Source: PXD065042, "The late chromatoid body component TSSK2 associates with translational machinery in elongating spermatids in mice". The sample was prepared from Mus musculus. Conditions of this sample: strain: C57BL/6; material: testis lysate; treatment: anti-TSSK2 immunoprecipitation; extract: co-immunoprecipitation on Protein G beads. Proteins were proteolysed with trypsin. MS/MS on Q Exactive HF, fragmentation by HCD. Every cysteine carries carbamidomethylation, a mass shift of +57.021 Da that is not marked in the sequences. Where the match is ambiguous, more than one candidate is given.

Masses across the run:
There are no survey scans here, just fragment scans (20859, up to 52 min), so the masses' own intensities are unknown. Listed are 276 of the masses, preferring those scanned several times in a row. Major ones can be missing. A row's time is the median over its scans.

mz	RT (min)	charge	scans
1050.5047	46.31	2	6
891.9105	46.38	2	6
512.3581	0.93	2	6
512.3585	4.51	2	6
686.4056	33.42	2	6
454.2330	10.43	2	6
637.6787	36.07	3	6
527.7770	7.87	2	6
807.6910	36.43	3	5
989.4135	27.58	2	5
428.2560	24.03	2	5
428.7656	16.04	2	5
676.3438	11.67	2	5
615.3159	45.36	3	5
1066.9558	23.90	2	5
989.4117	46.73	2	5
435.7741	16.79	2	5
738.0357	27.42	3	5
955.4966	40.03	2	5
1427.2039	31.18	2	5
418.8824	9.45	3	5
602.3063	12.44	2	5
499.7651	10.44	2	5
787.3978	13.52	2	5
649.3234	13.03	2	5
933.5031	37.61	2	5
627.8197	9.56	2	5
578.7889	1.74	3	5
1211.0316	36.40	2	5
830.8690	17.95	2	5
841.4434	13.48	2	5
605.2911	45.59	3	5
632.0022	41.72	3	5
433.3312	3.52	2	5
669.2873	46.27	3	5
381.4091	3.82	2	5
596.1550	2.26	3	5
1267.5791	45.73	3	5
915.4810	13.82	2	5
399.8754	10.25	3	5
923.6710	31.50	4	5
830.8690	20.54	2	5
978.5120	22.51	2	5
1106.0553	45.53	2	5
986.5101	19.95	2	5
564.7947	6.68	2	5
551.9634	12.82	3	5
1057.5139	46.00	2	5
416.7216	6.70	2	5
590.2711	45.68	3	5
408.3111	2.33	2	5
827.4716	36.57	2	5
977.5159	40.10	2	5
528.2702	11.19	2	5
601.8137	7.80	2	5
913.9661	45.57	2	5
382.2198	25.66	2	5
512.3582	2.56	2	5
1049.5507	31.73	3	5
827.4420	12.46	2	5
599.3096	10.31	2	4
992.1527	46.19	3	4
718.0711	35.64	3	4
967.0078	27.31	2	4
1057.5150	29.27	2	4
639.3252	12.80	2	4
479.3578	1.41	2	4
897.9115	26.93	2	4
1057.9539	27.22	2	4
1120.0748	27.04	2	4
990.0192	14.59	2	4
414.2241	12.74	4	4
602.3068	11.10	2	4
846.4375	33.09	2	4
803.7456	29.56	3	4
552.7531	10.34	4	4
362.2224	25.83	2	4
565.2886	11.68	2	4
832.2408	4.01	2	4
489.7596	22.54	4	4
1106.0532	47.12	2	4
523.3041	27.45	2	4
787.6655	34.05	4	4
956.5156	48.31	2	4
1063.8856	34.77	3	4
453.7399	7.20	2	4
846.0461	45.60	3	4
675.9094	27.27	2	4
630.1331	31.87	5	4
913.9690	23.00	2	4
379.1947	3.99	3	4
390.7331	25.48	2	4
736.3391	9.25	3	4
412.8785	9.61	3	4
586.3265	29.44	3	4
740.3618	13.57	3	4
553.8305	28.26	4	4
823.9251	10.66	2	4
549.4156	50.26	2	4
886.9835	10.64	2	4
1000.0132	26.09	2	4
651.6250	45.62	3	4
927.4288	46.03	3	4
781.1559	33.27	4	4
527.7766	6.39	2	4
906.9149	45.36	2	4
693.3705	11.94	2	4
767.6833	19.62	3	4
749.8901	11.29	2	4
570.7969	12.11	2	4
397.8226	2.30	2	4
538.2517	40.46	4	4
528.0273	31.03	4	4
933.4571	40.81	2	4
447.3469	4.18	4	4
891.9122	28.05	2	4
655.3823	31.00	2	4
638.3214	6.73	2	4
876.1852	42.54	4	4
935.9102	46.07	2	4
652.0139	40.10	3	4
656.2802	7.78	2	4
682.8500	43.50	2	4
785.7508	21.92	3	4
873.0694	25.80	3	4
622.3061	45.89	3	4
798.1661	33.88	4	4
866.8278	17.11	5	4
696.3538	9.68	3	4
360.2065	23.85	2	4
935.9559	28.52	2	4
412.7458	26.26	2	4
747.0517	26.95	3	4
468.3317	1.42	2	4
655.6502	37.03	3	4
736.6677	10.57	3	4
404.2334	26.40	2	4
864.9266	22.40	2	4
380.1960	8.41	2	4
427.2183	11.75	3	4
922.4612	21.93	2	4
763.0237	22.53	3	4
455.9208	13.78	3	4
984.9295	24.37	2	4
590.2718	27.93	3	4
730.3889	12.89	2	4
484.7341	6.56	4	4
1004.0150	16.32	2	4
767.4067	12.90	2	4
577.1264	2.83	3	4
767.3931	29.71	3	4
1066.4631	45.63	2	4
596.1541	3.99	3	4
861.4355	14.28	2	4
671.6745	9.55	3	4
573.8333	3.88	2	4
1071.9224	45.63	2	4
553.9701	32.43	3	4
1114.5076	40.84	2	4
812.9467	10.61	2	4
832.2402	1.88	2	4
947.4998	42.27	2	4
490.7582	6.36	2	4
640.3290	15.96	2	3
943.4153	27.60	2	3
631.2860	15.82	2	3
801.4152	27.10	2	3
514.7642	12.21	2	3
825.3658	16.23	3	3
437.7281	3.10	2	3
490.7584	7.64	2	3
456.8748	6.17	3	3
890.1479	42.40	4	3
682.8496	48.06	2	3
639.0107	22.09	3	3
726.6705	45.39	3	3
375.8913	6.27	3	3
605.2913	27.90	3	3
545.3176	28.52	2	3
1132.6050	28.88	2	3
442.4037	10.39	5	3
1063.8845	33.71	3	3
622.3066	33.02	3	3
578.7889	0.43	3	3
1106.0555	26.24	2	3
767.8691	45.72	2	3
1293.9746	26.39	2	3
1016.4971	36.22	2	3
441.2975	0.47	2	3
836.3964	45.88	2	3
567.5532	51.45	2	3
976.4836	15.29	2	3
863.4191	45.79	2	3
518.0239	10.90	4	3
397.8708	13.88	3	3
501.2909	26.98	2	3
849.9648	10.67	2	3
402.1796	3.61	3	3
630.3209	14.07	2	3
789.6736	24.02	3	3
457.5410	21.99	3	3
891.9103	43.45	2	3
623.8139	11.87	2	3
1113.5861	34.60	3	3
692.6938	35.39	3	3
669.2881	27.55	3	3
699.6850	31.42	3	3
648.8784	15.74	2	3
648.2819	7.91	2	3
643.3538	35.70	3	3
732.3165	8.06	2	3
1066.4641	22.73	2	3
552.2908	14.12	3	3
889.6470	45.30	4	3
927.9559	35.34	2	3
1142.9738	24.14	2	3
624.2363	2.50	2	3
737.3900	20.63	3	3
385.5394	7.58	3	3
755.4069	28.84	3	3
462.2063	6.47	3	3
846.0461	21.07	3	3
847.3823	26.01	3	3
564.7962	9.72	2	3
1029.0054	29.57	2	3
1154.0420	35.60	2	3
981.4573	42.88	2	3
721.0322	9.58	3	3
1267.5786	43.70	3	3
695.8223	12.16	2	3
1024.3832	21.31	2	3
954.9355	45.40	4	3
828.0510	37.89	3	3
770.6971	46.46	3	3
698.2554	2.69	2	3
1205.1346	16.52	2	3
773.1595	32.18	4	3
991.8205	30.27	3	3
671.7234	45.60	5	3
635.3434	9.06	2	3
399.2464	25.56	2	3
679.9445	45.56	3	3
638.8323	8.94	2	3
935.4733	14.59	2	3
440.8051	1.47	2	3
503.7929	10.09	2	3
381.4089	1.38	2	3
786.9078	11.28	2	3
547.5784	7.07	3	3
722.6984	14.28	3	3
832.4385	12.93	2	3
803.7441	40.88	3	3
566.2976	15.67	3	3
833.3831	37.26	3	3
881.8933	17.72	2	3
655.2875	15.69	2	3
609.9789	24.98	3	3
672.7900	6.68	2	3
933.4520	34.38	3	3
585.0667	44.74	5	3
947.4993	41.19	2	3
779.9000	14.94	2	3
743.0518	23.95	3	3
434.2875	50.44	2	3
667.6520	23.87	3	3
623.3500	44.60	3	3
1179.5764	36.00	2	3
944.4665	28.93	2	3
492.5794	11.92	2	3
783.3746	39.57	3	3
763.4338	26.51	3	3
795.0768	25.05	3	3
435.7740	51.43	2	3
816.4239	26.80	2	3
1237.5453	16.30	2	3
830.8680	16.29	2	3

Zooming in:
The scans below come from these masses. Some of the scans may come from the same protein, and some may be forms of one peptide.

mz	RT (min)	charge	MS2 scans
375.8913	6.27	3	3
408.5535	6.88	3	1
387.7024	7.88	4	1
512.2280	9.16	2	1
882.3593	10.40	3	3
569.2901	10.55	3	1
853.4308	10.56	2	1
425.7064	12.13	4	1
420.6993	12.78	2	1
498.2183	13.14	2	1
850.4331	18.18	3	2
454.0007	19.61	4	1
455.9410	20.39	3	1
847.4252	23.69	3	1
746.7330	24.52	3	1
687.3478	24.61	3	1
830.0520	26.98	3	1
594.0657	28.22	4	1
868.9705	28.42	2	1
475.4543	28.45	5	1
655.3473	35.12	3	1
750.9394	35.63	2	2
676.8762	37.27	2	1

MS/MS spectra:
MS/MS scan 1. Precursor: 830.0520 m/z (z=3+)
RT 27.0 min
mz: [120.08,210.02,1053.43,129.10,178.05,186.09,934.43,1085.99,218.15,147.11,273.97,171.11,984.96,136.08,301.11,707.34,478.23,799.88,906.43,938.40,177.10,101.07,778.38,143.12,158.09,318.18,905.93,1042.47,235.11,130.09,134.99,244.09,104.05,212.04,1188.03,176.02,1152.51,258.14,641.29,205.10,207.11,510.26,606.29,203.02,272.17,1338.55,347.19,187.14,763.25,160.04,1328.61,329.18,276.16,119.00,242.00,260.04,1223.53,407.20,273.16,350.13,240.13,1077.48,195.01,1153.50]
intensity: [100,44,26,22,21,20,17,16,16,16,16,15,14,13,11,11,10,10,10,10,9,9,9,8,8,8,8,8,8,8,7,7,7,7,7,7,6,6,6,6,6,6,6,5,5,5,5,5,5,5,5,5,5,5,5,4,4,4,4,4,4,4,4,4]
Interpretation: LGFSDTGPDNRPVSFQEMYEAK
Estimated probability: 99%
Protein: Septin-14 (Septin14, Q9DA97)
Ions assigned: 101.07 -> imm(Q), 104.05 -> imm(M), 120.08 -> imm(F), 129.10 -> y1-H2O, 130.09 -> y1-NH3, 136.08 -> imm(Y), 143.12 -> a2, 147.11 -> y1, 171.11 -> b2, 177.10 -> internal GF-CO, 205.10 -> internal GF, 207.11 -> internal FS-CO, 218.15 -> y2, 235.11 -> internal FS, 318.18 -> b3, 329.18 -> y3-H2O, 347.19 -> y3, 350.13 -> internal FSD, 510.26 -> y4, 641.29 -> y5, 799.88 -> y13++, 905.93 -> y15++, 906.43 -> y15++ isotope, 934.43 -> y16++, 984.96 -> y17++, 1042.47 -> y18++, 1077.48 -> y19-NH3++, 1085.99 -> y19++, 1188.03 -> y21++, 1328.61 -> y11
Further peaks fit a co-eluting peptide: NADMSEDMQQDAVDCATQAMEK (3+, m/z 830.00): 186.09 -> b2, 276.16 -> y2, 301.11 -> b3, 407.20 -> y3, 478.23 -> y4, 606.29 -> y5, 707.34 -> y6, 763.25 -> b7, 778.38 -> y7, 938.40 -> y8, 1053.43 -> y9, 1152.51 -> y10, 1223.53 -> y11

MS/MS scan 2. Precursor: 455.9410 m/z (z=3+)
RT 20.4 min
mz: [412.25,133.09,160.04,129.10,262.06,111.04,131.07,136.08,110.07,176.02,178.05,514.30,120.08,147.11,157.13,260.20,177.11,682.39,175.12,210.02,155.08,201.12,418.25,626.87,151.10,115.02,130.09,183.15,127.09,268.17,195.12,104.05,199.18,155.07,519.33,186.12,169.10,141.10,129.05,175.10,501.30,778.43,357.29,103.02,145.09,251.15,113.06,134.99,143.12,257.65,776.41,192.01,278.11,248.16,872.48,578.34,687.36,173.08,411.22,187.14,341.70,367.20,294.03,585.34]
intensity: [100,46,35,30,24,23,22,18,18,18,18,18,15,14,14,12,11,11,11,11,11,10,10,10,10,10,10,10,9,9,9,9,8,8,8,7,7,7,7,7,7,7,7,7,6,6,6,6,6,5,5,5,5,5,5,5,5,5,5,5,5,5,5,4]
Interpretation: LPGILGKDAPGVTK
Estimated probability: 90%
Protein: Glutamine rich 2 (Qrich2, A0A140LIY9)
Ions assigned: 129.10 -> y1-H2O, 130.09 -> y1-NH3, 147.11 -> y1, 183.15 -> a2, 248.16 -> y2, 251.15 -> y5++, 268.17 -> b3, 418.25 -> y13+++, 501.30 -> y5, 578.34 -> y12++, 626.87 -> y13++, 687.36 -> y7, 872.48 -> y9

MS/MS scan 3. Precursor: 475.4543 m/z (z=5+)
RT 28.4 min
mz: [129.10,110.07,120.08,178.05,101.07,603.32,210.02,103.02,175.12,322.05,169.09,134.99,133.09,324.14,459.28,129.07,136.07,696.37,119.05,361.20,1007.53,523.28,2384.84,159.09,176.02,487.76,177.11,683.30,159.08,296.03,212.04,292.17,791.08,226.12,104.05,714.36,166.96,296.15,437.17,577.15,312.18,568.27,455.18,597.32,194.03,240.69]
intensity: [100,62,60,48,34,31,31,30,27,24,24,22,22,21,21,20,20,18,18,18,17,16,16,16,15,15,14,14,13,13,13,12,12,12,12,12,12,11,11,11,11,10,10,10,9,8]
Interpretation: HWMLDKLTGVFAPRPSAGPHR
Estimated probability: 90%
Protein: a variant or close relative of Small ribosomal subunit protein eS4 (Rps4x, P62702)
Ions assigned: 104.05 -> imm(M), 110.07 -> imm(H), 120.08 -> imm(F), 159.09 -> imm(W), 175.12 -> y1, 226.12 -> internal AGP, 296.15 -> a2, 312.18 -> y2, 324.14 -> b2, 437.17 -> b3-H2O, 455.18 -> b3, 487.76 -> y9++, 523.28 -> y10++, 568.27 -> b4, 683.30 -> b5

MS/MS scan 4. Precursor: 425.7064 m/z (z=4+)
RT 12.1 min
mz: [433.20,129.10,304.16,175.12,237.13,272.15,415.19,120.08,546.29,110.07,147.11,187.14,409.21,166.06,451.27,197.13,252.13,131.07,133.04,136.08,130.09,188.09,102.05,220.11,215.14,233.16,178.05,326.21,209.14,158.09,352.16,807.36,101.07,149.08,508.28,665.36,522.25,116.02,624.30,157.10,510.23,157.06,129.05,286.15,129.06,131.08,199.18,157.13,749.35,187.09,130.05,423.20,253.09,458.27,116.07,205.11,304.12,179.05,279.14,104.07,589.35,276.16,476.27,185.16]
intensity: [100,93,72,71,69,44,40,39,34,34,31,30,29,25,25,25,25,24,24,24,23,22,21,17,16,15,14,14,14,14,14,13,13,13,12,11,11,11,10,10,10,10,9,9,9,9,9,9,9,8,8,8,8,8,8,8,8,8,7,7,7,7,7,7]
Interpretation: VHDASKLDCQLEER
Estimated probability: 99%
Protein: T-complex protein 11 (Tcp11, Q01755)
Ions assigned: 101.07 -> imm(Q), 102.05 -> imm(E), 110.07 -> imm(H), 133.04 -> imm(C(cam)), 158.09 -> y1-NH3, 175.12 -> y1, 209.14 -> a2, 237.13 -> b2, 304.16 -> y2, 352.16 -> b3, 415.19 -> y3-H2O, 423.20 -> b4, 433.20 -> y3, 510.23 -> b5, 546.29 -> y4

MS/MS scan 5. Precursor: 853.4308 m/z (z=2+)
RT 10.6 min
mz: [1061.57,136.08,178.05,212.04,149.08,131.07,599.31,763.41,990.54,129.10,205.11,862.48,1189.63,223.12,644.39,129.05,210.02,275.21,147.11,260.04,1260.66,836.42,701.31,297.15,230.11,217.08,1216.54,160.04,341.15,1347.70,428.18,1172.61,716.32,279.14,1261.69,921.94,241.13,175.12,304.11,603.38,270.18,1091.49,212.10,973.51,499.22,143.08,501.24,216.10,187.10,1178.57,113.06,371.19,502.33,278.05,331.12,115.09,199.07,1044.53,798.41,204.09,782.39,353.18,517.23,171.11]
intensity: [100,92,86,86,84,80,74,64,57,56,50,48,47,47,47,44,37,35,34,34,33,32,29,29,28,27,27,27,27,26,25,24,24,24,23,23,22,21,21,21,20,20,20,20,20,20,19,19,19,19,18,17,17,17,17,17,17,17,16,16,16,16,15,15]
Interpretation: AASESAQAQVCTNIKK
Estimated probability: 99%
Protein: Septin-14 (Septin14, Q9DA97)
Ions assigned: 115.09 -> a2, 129.10 -> y1-H2O, 143.08 -> b2, 147.11 -> y1, 212.10 -> b3-H2O, 230.11 -> b3, 275.21 -> y2, 304.11 -> internal SES, 341.15 -> b4-H2O, 428.18 -> b5-H2O, 499.22 -> b6-H2O, 502.33 -> y4, 517.23 -> b6, 603.38 -> y5, 716.32 -> b8, 763.41 -> y6, 782.39 -> y14++, 862.48 -> y7, 973.51 -> y8-NH3, 990.54 -> y8, 1061.57 -> y9, 1172.61 -> y10-NH3, 1189.63 -> y10, 1260.66 -> y11, 1347.70 -> y12

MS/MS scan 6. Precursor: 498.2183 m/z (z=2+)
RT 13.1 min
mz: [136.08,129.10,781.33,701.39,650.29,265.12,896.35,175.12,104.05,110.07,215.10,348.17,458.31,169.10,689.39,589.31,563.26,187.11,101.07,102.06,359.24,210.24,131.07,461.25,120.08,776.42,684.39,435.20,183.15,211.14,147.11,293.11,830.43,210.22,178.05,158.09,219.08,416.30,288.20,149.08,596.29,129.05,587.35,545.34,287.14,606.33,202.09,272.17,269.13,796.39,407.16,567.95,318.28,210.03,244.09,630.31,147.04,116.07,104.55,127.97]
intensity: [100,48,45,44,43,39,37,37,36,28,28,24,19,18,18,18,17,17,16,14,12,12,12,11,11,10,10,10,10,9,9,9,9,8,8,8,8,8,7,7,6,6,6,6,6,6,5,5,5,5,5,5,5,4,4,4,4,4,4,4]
Interpretation: VDMSQMER
Estimated probability: 99%
Protein: Glutamine rich 2 (Qrich2, A0A140LIY9)
Ions assigned: 101.07 -> imm(Q), 102.06 -> imm(E), 104.05 -> imm(M), 158.09 -> y1-NH3, 175.12 -> y1, 187.11 -> a2, 215.10 -> b2, 287.14 -> y2-NH3, 435.20 -> y3, 563.26 -> y4, 650.29 -> y5, 781.33 -> y6, 896.35 -> y7
Further peaks fit a co-eluting peptide: YENEVALR (2+, m/z 497.25): 288.20 -> y2, 293.11 -> b2, 359.24 -> y3, 407.16 -> b3, 458.31 -> y4, 587.35 -> y5, 701.39 -> y6, 830.43 -> y7

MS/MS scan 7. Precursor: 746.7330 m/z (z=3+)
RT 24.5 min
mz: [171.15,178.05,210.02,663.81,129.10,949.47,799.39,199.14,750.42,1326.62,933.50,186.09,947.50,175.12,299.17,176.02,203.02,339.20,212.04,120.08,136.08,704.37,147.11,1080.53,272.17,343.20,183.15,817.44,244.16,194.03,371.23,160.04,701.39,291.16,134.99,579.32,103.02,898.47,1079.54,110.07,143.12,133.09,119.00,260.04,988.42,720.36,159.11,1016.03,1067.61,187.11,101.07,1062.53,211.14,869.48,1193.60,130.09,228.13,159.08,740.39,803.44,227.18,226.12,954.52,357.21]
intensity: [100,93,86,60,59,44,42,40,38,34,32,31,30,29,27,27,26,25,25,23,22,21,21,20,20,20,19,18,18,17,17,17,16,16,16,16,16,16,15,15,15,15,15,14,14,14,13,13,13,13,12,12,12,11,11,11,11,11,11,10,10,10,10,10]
Interpretation: SVRPYTVFELEQIRQQSR selected as M+2
Estimated probability: 85%
Protein: Glutamine rich 2 (Qrich2, A0A140LIY9)
Ions assigned: 101.07 -> imm(Q), 120.08 -> imm(F), 136.08 -> imm(Y), 159.11 -> a2, 175.12 -> y1, 187.11 -> b2, 343.20 -> b3, 579.32 -> y9++, 704.37 -> b6, 740.39 -> precursor-NH3+++, 803.44 -> b7, 817.44 -> y13++, 898.47 -> y7-NH3, 947.50 -> y15++, 1062.53 -> b9-NH3, 1079.54 -> b9

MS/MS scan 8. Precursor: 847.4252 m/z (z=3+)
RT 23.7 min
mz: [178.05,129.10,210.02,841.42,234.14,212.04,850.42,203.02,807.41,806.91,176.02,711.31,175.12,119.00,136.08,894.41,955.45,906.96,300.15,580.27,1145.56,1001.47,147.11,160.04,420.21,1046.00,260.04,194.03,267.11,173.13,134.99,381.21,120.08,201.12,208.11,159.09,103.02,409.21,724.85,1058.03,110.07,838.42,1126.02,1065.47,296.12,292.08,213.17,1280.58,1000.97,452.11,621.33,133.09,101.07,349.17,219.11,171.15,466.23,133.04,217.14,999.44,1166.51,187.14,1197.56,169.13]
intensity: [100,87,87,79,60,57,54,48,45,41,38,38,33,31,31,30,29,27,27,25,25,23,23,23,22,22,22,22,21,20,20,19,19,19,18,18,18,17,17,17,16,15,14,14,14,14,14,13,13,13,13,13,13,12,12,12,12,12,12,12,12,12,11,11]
Interpretation: QPSLGNMISPPSRPQSAQMIADSK
Estimated probability: 90%
Protein: Glutamine rich 2 (Qrich2, A0A140LIY9)
Ions assigned: 101.07 -> a1, 129.10 -> y1-H2O, 147.11 -> y1, 208.11 -> b2-H2O, 234.14 -> y2, 296.12 -> b3-NH3, 300.15 -> internal IAD, 349.17 -> y3, 409.21 -> b4-NH3, 420.21 -> y4, 466.23 -> b5-NH3, 580.27 -> b6-NH3, 711.31 -> b7-NH3, 806.91 -> y15++, 807.41 -> y15++ isotope, 841.42 -> b8, 850.42 -> y16++, 906.96 -> y17++, 1058.03 -> y20++, 1145.56 -> b22-NH3++

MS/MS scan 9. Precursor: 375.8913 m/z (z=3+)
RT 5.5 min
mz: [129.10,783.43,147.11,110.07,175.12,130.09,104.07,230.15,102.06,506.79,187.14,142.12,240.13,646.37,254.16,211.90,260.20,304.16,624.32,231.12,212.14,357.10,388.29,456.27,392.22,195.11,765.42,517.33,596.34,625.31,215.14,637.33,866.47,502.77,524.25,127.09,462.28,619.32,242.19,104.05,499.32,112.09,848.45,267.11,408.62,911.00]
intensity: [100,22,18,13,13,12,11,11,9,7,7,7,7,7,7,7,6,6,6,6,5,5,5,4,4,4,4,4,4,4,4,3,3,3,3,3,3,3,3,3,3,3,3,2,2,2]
Interpretation: LTKHEEKLK
Estimated probability: 99%
Protein: Large ribosomal subunit protein uL29 (Rpl35, Q6ZWV7)
Ions assigned: 102.06 -> imm(E), 110.07 -> imm(H), 129.10 -> y1-H2O, 130.09 -> y1-NH3, 147.11 -> y1, 187.14 -> a2, 215.14 -> b2, 242.19 -> y2-H2O, 260.20 -> y2, 388.29 -> y3, 392.22 -> y6++, 456.27 -> y7++, 462.28 -> b4-H2O, 499.32 -> y4-H2O, 506.79 -> y8++, 517.33 -> y4, 524.25 -> internal KHEE, 646.37 -> y5, 765.42 -> y6-H2O, 783.43 -> y6, 848.45 -> b7-H2O, 866.47 -> b7

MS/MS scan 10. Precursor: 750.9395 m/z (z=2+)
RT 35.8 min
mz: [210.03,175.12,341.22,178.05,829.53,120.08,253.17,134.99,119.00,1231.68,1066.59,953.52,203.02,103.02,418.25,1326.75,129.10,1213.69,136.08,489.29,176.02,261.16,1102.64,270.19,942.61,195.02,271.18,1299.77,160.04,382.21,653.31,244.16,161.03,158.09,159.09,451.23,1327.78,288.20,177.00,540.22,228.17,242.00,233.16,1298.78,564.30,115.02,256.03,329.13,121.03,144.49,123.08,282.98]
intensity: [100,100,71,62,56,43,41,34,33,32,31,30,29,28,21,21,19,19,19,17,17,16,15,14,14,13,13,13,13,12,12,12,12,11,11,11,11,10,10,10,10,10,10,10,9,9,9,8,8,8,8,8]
Interpretation: LRECLPLAIFLR
Estimated probability: 99%
Protein: a variant or close relative of Small ribosomal subunit protein eS4 (Rps4x, P62702)
Ions assigned: 120.08 -> imm(F), 158.09 -> y1-NH3, 175.12 -> y1, 233.16 -> internal IF-CO, 253.17 -> b2-NH3, 261.16 -> internal IF, 270.19 -> b2, 271.18 -> y2-NH3, 288.20 -> y2, 382.21 -> b3-NH3, 418.25 -> y3-NH3, 829.53 -> y7, 942.61 -> y8, 953.52 -> b8, 1066.59 -> b9, 1102.64 -> y9, 1213.69 -> b10, 1231.68 -> y10, 1326.75 -> b11

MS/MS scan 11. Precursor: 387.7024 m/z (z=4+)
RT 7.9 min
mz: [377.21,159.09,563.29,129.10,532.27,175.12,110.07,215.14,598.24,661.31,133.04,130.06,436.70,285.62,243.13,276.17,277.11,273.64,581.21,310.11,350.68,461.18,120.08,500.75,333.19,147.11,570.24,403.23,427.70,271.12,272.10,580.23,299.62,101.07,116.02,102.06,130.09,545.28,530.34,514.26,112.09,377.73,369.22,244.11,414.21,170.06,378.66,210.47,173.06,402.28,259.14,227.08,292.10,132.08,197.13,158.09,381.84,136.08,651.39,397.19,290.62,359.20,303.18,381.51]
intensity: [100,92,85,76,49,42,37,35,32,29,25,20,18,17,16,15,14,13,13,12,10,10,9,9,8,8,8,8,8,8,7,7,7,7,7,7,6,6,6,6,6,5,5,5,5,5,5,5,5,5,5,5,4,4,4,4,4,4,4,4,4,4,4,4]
Interpretation: TGKTTGDPNIGLSMR
Estimated probability: 65%
Protein: FERM and PDZ domain-containing protein 4 (Frmpd4, A0A571BG68), if the peptide is right
Ions assigned: 112.09 -> imm(R-NH3), 158.09 -> y1-NH3, 175.12 -> y1, 273.64 -> y5-NH3++, 427.70 -> b9-H2O++, 436.70 -> b9++, 545.28 -> y5-H2O, 563.29 -> y5, 661.31 -> b7

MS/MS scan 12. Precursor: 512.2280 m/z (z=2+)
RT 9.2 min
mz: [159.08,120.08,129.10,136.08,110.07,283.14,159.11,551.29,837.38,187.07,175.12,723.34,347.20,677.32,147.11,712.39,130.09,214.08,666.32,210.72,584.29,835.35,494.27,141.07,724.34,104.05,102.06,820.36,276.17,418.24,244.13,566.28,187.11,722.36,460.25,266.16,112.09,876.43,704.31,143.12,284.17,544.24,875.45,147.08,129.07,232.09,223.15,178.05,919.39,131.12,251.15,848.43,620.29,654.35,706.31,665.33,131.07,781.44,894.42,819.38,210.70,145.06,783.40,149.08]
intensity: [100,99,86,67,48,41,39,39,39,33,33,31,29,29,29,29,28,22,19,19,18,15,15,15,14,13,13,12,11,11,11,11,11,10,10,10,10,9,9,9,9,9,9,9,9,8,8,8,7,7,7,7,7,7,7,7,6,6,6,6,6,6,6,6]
Interpretation: DANGN[Deamidated]GFATR
Estimated probability: 98%
Protein: a variant or close relative of Small ribosomal subunit protein eS4 (Rps4x, P62702)
Ions assigned: 112.09 -> imm(R-NH3), 120.08 -> imm(F), 159.08 -> a2, 175.12 -> y1, 187.07 -> b2, 276.17 -> y2, 347.20 -> y3, 494.27 -> y4, 551.29 -> y5, 666.32 -> y6, 706.31 -> y7-NH3, 723.34 -> y7, 819.38 -> y8-H2O, 820.36 -> y8-NH3, 837.38 -> y8

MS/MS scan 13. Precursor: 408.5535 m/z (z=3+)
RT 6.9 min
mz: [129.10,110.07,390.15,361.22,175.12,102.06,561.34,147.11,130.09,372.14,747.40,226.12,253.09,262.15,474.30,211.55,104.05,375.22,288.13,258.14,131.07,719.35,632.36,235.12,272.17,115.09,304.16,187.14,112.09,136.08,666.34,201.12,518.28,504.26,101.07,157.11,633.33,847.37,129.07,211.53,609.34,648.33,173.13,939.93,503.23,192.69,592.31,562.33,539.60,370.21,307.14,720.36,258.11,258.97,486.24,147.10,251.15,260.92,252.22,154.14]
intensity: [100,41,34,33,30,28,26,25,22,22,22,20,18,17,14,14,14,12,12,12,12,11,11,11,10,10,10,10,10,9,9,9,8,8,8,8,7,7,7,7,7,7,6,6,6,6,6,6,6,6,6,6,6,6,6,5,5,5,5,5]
Interpretation: KNPHDASLVSR
Estimated probability: 99%
Protein: Tetratricopeptide repeat protein 21A (Ttc21a, Q8C0S4)
Ions assigned: 110.07 -> imm(H), 112.09 -> imm(R-NH3), 157.11 -> y1-H2O, 175.12 -> y1, 226.12 -> b2-NH3, 262.15 -> y2, 272.17 -> y5-H2O++, 288.13 -> b5-NH3++, 361.22 -> y3, 474.30 -> y4, 561.34 -> y5, 747.40 -> y7
Further peaks fit a co-eluting peptide: DHHISGAEVEK (3+, m/z 407.87): 147.11 -> y1, 253.09 -> b2, 375.22 -> y3, 390.15 -> b3, 503.23 -> b4, 504.26 -> y4, 847.37 -> b8

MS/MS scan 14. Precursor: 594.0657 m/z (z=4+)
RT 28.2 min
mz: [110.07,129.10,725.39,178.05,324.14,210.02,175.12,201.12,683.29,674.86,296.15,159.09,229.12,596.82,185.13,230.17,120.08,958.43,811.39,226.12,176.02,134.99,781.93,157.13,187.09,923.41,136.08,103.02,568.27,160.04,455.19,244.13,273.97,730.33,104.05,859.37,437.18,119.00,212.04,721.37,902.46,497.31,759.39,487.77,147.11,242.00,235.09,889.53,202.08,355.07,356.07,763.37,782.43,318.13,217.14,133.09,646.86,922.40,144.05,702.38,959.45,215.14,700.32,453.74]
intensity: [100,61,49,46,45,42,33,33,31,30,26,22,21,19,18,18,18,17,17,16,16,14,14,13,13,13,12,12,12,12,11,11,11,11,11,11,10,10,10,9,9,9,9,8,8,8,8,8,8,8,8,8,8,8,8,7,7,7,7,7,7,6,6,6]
The same neutral mass as scan 3, in a different charge state and at about the same time. Recurring here: scan 3's b2, b3, b4, b5, y1 and y9++.
Interpretation: HWMLDKLTGVFAPRPSAGPHR
Estimated probability: 99%
Protein: a variant or close relative of Small ribosomal subunit protein eS4 (Rps4x, P62702)
Ions assigned: 104.05 -> imm(M), 110.07 -> imm(H), 120.08 -> imm(F), 159.09 -> imm(W), 175.12 -> y1, 201.12 -> internal LD-CO, 215.14 -> internal LT, 226.12 -> internal AGP, 229.12 -> internal LD, 244.13 -> internal DK, 296.15 -> a2, 318.13 -> internal WM, 324.14 -> b2, 437.18 -> b3-H2O, 453.74 -> b7-H2O++, 455.19 -> b3, 487.77 -> y9++, 568.27 -> b4, 596.82 -> y11++, 674.86 -> y13++, 683.29 -> b5, 721.37 -> y7, 725.39 -> y14++, 781.93 -> y15++, 811.39 -> b6

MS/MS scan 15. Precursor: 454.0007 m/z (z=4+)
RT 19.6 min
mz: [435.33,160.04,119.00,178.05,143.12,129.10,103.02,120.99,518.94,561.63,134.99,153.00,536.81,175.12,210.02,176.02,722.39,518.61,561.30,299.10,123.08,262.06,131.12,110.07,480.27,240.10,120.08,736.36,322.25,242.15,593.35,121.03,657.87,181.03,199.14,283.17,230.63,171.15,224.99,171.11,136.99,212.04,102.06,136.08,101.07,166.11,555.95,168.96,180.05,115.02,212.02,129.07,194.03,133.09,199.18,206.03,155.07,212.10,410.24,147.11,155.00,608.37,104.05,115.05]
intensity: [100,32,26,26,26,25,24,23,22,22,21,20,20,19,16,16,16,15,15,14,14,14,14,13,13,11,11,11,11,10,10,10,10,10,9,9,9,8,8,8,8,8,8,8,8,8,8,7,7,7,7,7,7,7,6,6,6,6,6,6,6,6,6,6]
Interpretation: IQQEEILKLEEERR
Estimated probability: 90%
Protein: Septin-14 (Septin14, Q9DA97)
Ions assigned: 101.07 -> imm(Q), 102.06 -> imm(E), 166.11 -> y2++, 175.12 -> y1, 230.63 -> y3++, 242.15 -> b2, 480.27 -> y7++, 536.81 -> y8++, 593.35 -> y9++, 657.87 -> y10++, 722.39 -> y11++

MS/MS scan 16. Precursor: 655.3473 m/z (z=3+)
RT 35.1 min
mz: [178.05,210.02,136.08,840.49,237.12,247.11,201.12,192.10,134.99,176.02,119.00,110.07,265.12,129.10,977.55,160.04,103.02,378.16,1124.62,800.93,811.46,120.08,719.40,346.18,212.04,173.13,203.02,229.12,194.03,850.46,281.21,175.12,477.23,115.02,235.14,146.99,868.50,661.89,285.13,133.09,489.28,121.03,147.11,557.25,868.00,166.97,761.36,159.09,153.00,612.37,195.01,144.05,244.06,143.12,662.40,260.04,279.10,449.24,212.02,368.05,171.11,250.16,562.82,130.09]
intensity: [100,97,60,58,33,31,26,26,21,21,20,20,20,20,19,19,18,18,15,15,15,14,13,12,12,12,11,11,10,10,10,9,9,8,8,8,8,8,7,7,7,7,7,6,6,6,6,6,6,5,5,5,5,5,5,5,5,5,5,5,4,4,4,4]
Interpretation: YTVYDVVFHPEALALAR
Estimated probability: 99%
Protein: Protein kintoun (Dnaaf2, Q8BPI1)
Ions assigned: 110.07 -> imm(H), 120.08 -> imm(F), 136.08 -> imm(Y), 175.12 -> y1, 237.12 -> a2, 247.11 -> b2-H2O, 265.12 -> b2, 346.18 -> b3-H2O, 378.16 -> internal VYD, 477.23 -> internal VYDV, 489.28 -> y9++, 562.82 -> y10++, 661.89 -> y12++, 719.40 -> y13++, 800.93 -> y14++, 840.49 -> y8, 850.46 -> y15++, 977.55 -> y9, 1124.62 -> y10

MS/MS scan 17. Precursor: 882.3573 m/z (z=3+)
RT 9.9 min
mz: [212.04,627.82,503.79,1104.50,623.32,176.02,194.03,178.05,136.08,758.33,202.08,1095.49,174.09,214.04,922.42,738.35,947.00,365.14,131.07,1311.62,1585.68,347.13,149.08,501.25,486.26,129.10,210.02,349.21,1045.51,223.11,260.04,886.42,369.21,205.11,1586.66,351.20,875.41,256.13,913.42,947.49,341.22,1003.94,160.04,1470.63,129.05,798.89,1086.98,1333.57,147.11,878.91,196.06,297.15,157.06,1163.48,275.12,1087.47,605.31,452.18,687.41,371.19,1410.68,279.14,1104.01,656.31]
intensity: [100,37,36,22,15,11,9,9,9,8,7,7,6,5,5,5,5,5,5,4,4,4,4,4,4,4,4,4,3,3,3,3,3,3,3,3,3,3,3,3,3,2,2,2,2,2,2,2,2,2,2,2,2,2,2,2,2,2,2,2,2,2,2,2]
Interpretation: unassigned

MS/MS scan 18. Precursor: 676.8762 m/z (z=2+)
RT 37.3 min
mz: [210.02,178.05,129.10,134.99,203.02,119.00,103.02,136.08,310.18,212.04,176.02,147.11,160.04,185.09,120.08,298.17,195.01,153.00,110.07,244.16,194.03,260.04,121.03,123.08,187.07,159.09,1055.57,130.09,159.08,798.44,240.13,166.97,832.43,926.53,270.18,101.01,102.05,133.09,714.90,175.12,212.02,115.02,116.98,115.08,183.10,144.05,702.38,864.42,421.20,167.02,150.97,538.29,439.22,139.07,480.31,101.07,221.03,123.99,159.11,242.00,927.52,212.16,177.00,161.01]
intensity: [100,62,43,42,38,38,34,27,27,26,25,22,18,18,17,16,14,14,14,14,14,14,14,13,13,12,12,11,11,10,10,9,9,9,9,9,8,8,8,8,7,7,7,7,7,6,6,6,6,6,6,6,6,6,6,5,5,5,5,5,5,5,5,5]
Interpretation: [Acetyl]-AALEKFLVEYK
Estimated probability: 99%
Protein: Histone acetyltransferase type B catalytic subunit (Hat1, Q8BY71)
Ions assigned: 102.05 -> imm(E), 120.08 -> imm(F), 129.10 -> y1-H2O, 130.09 -> y1-NH3, 136.08 -> imm(Y), 147.11 -> y1, 185.09 -> b2, 270.18 -> a3, 298.17 -> b3, 310.18 -> y2, 421.20 -> y3-H2O, 439.22 -> y3, 538.29 -> y4, 702.38 -> b6, 798.44 -> y6, 926.53 -> y7, 1055.57 -> y8

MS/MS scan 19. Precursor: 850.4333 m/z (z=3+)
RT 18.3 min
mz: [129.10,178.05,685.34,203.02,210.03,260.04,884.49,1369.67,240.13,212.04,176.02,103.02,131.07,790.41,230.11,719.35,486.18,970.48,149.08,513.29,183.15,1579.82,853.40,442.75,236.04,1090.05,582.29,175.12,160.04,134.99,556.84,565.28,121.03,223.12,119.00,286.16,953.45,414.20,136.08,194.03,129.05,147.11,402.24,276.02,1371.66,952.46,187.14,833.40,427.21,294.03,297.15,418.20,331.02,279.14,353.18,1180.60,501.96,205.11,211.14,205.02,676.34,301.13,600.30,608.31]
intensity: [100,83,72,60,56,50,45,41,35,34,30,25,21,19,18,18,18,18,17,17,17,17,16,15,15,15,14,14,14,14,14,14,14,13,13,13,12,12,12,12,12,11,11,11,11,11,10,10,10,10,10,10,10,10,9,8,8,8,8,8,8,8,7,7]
Interpretation: [Acetyl]-AEKPTNTSVPIPGSEDPQKENIR
Estimated probability: 90%
Protein: Septin-14 (Septin14, Q9DA97)
Ions assigned: 175.12 -> y1, 353.18 -> b3-H2O, 427.21 -> b8-H2O++, 442.75 -> y7++, 486.18 -> internal PGSED, 600.30 -> internal PTNTSV, 608.31 -> y10++, 676.34 -> y12-H2O++, 685.34 -> y12++, 790.41 -> y14++, 833.40 -> b16++, 853.40 -> b8-H2O, 884.49 -> y7, 952.46 -> b9-H2O, 953.45 -> b9-NH3, 970.48 -> b9, 1090.05 -> y20++, 1180.60 -> b11, 1369.67 -> y12, 1579.82 -> y14

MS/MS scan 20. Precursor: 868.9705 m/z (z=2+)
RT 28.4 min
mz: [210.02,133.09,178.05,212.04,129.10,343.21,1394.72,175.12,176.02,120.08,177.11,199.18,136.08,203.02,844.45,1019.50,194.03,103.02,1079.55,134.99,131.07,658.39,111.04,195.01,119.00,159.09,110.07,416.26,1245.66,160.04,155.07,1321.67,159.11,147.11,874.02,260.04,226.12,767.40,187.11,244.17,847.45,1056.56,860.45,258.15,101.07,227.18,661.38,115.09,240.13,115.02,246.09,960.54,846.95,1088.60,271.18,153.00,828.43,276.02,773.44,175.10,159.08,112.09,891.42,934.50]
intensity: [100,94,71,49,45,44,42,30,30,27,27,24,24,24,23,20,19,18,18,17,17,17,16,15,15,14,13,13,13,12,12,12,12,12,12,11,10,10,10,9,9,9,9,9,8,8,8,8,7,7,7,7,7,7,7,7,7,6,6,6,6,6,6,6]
Interpretation: SVRPYTVFELEQIR
Estimated probability: 90%
Protein: Glutamine rich 2 (Qrich2, A0A140LIY9)
Ions assigned: 101.07 -> imm(Q), 112.09 -> imm(R-NH3), 120.08 -> imm(F), 136.08 -> imm(Y), 159.11 -> a2, 175.12 -> y1, 187.11 -> b2, 271.18 -> y2-NH3, 343.21 -> b3, 416.26 -> y3, 658.39 -> y5, 767.40 -> y12-NH3++, 860.45 -> precursor-NH3++, 934.50 -> y7, 1079.55 -> b9, 1321.67 -> b11, 1394.72 -> y11

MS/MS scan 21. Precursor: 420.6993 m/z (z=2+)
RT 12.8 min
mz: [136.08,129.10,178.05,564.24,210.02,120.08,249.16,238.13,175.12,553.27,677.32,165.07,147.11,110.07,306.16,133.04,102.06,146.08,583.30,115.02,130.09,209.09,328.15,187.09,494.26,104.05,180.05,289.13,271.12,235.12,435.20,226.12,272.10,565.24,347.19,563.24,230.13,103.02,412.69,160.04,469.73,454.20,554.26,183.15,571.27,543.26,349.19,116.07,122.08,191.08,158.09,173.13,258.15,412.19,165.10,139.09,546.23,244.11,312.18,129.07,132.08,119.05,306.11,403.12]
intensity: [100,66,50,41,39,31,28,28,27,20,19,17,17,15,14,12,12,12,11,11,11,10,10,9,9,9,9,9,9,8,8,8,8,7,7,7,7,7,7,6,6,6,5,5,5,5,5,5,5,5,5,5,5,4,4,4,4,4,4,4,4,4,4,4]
Interpretation: unknown

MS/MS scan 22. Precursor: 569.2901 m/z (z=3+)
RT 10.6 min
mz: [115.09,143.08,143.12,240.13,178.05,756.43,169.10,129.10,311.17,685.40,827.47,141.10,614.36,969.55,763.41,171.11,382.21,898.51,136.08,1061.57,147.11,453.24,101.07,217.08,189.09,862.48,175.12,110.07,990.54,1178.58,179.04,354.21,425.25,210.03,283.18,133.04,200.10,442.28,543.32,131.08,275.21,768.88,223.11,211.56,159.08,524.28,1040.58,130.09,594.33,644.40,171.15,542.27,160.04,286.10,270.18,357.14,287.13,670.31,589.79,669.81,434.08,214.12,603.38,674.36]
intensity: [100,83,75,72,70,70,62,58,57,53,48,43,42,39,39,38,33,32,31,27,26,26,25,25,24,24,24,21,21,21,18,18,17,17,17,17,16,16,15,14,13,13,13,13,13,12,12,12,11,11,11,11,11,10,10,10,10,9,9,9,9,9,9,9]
Same neutral mass as scan 5, at another charge and at about the same time. Recurring here: scan 5's b2, y1, y2, y5, y6, y7, y8 and y9.
Interpretation: AASESAQAQVCTNIKK
Estimated probability: 99%
Protein: Septin-14 (Septin14, Q9DA97)
Ions assigned: 101.07 -> imm(Q), 115.09 -> a2, 129.10 -> y1-H2O, 130.09 -> y1-NH3, 133.04 -> imm(C(cam)), 143.08 -> b2, 147.11 -> y1, 275.21 -> y2, 287.13 -> internal SAQ, 382.21 -> y6++, 603.38 -> y5, 674.36 -> y12++, 763.41 -> y6, 862.48 -> y7, 990.54 -> y8, 1061.57 -> y9

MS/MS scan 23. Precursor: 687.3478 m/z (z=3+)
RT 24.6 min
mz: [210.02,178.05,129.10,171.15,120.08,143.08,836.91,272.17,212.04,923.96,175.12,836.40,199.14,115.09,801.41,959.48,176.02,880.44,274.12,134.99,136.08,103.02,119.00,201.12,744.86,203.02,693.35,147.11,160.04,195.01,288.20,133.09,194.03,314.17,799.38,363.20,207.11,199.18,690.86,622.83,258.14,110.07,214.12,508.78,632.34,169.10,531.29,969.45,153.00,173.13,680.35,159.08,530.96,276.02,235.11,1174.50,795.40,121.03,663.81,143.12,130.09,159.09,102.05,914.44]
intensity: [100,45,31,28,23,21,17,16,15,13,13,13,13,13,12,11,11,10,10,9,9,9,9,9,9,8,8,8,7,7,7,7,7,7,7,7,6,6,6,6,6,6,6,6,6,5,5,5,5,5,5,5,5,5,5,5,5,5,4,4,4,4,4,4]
Interpretation: AAASSALEDLDLSREEVQR
Estimated probability: 99%
Protein: Protein kintoun (Dnaaf2, Q8BPI1)
Ions assigned: 102.05 -> imm(E), 115.09 -> a2, 143.08 -> b2, 175.12 -> y1, 214.12 -> b3, 314.17 -> internal ALE, 508.78 -> y8++, 531.29 -> y4, 622.83 -> y10++, 680.35 -> y11++, 744.86 -> y12++, 801.41 -> y13++, 880.44 -> y15++, 923.96 -> y16++, 959.48 -> y17++

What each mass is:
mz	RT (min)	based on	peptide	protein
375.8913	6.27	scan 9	LTKHEEKLK	Rpl35
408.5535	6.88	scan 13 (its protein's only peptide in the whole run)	KNPHDASLVSR	Ttc21a (rests on one peptide)
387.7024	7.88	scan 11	TGKTTGDPNIGLSMR (uncertain)	Frmpd4, if the peptide is right
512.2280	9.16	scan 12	DANGN[Deamidated]GFATR	a variant or close relative of Rps4x
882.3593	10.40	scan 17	unknown	-
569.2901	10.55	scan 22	AASESAQAQVCTNIKK	Septin14
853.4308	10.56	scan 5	AASESAQAQVCTNIKK	Septin14
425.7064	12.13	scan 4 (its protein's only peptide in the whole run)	VHDASKLDCQLEER	Tcp11 (rests on one peptide)
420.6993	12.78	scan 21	unknown	-
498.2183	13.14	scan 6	VDMSQMER	Qrich2
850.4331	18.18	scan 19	[Acetyl]-AEKPTNTSVPIPGSEDPQKENIR	Septin14
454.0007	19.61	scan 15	IQQEEILKLEEERR	Septin14
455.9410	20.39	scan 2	LPGILGKDAPGVTK	Qrich2
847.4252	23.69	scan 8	QPSLGNMISPPSRPQSAQMIADSK	Qrich2
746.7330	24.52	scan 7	SVRPYTVFELEQIRQQSR selected as M+2	Qrich2
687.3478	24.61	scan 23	AAASSALEDLDLSREEVQR	Dnaaf2
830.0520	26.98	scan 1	LGFSDTGPDNRPVSFQEMYEAK	Septin14
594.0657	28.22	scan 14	HWMLDKLTGVFAPRPSAGPHR	a variant or close relative of Rps4x
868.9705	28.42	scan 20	SVRPYTVFELEQIR	Qrich2
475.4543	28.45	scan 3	HWMLDKLTGVFAPRPSAGPHR	a variant or close relative of Rps4x
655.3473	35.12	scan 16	YTVYDVVFHPEALALAR	Dnaaf2
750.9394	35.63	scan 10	LRECLPLAIFLR	a variant or close relative of Rps4x
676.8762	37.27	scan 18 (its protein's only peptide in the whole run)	[Acetyl]-AALEKFLVEYK	Hat1 (rests on one peptide)

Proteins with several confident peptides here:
- Scans 1, 5, 15, 19 and 22: 4 peptides of Septin-14 (Septin14, Q9DA97). These scans cover residues 2-24, 314-335, 382-395 and 409-424 of its 430 residues.
- Scans 2, 6, 7, 8 and 20: 5 peptides of Glutamine rich 2 (Qrich2, A0A140LIY9). These scans cover residues 2045-2062, 2073-2080, 2197-2210 and 2247-2270 of its 2337 residues.
- Scans 3, 10, 12 and 14: 3 peptides of Small ribosomal subunit protein eS4 (Rps4x, P62702) or of its close relatives.
- Scans 16 and 23: 2 peptides of Protein kintoun (Dnaaf2, Q8BPI1). These scans cover residues 4-22 and 138-154 of its 814 residues.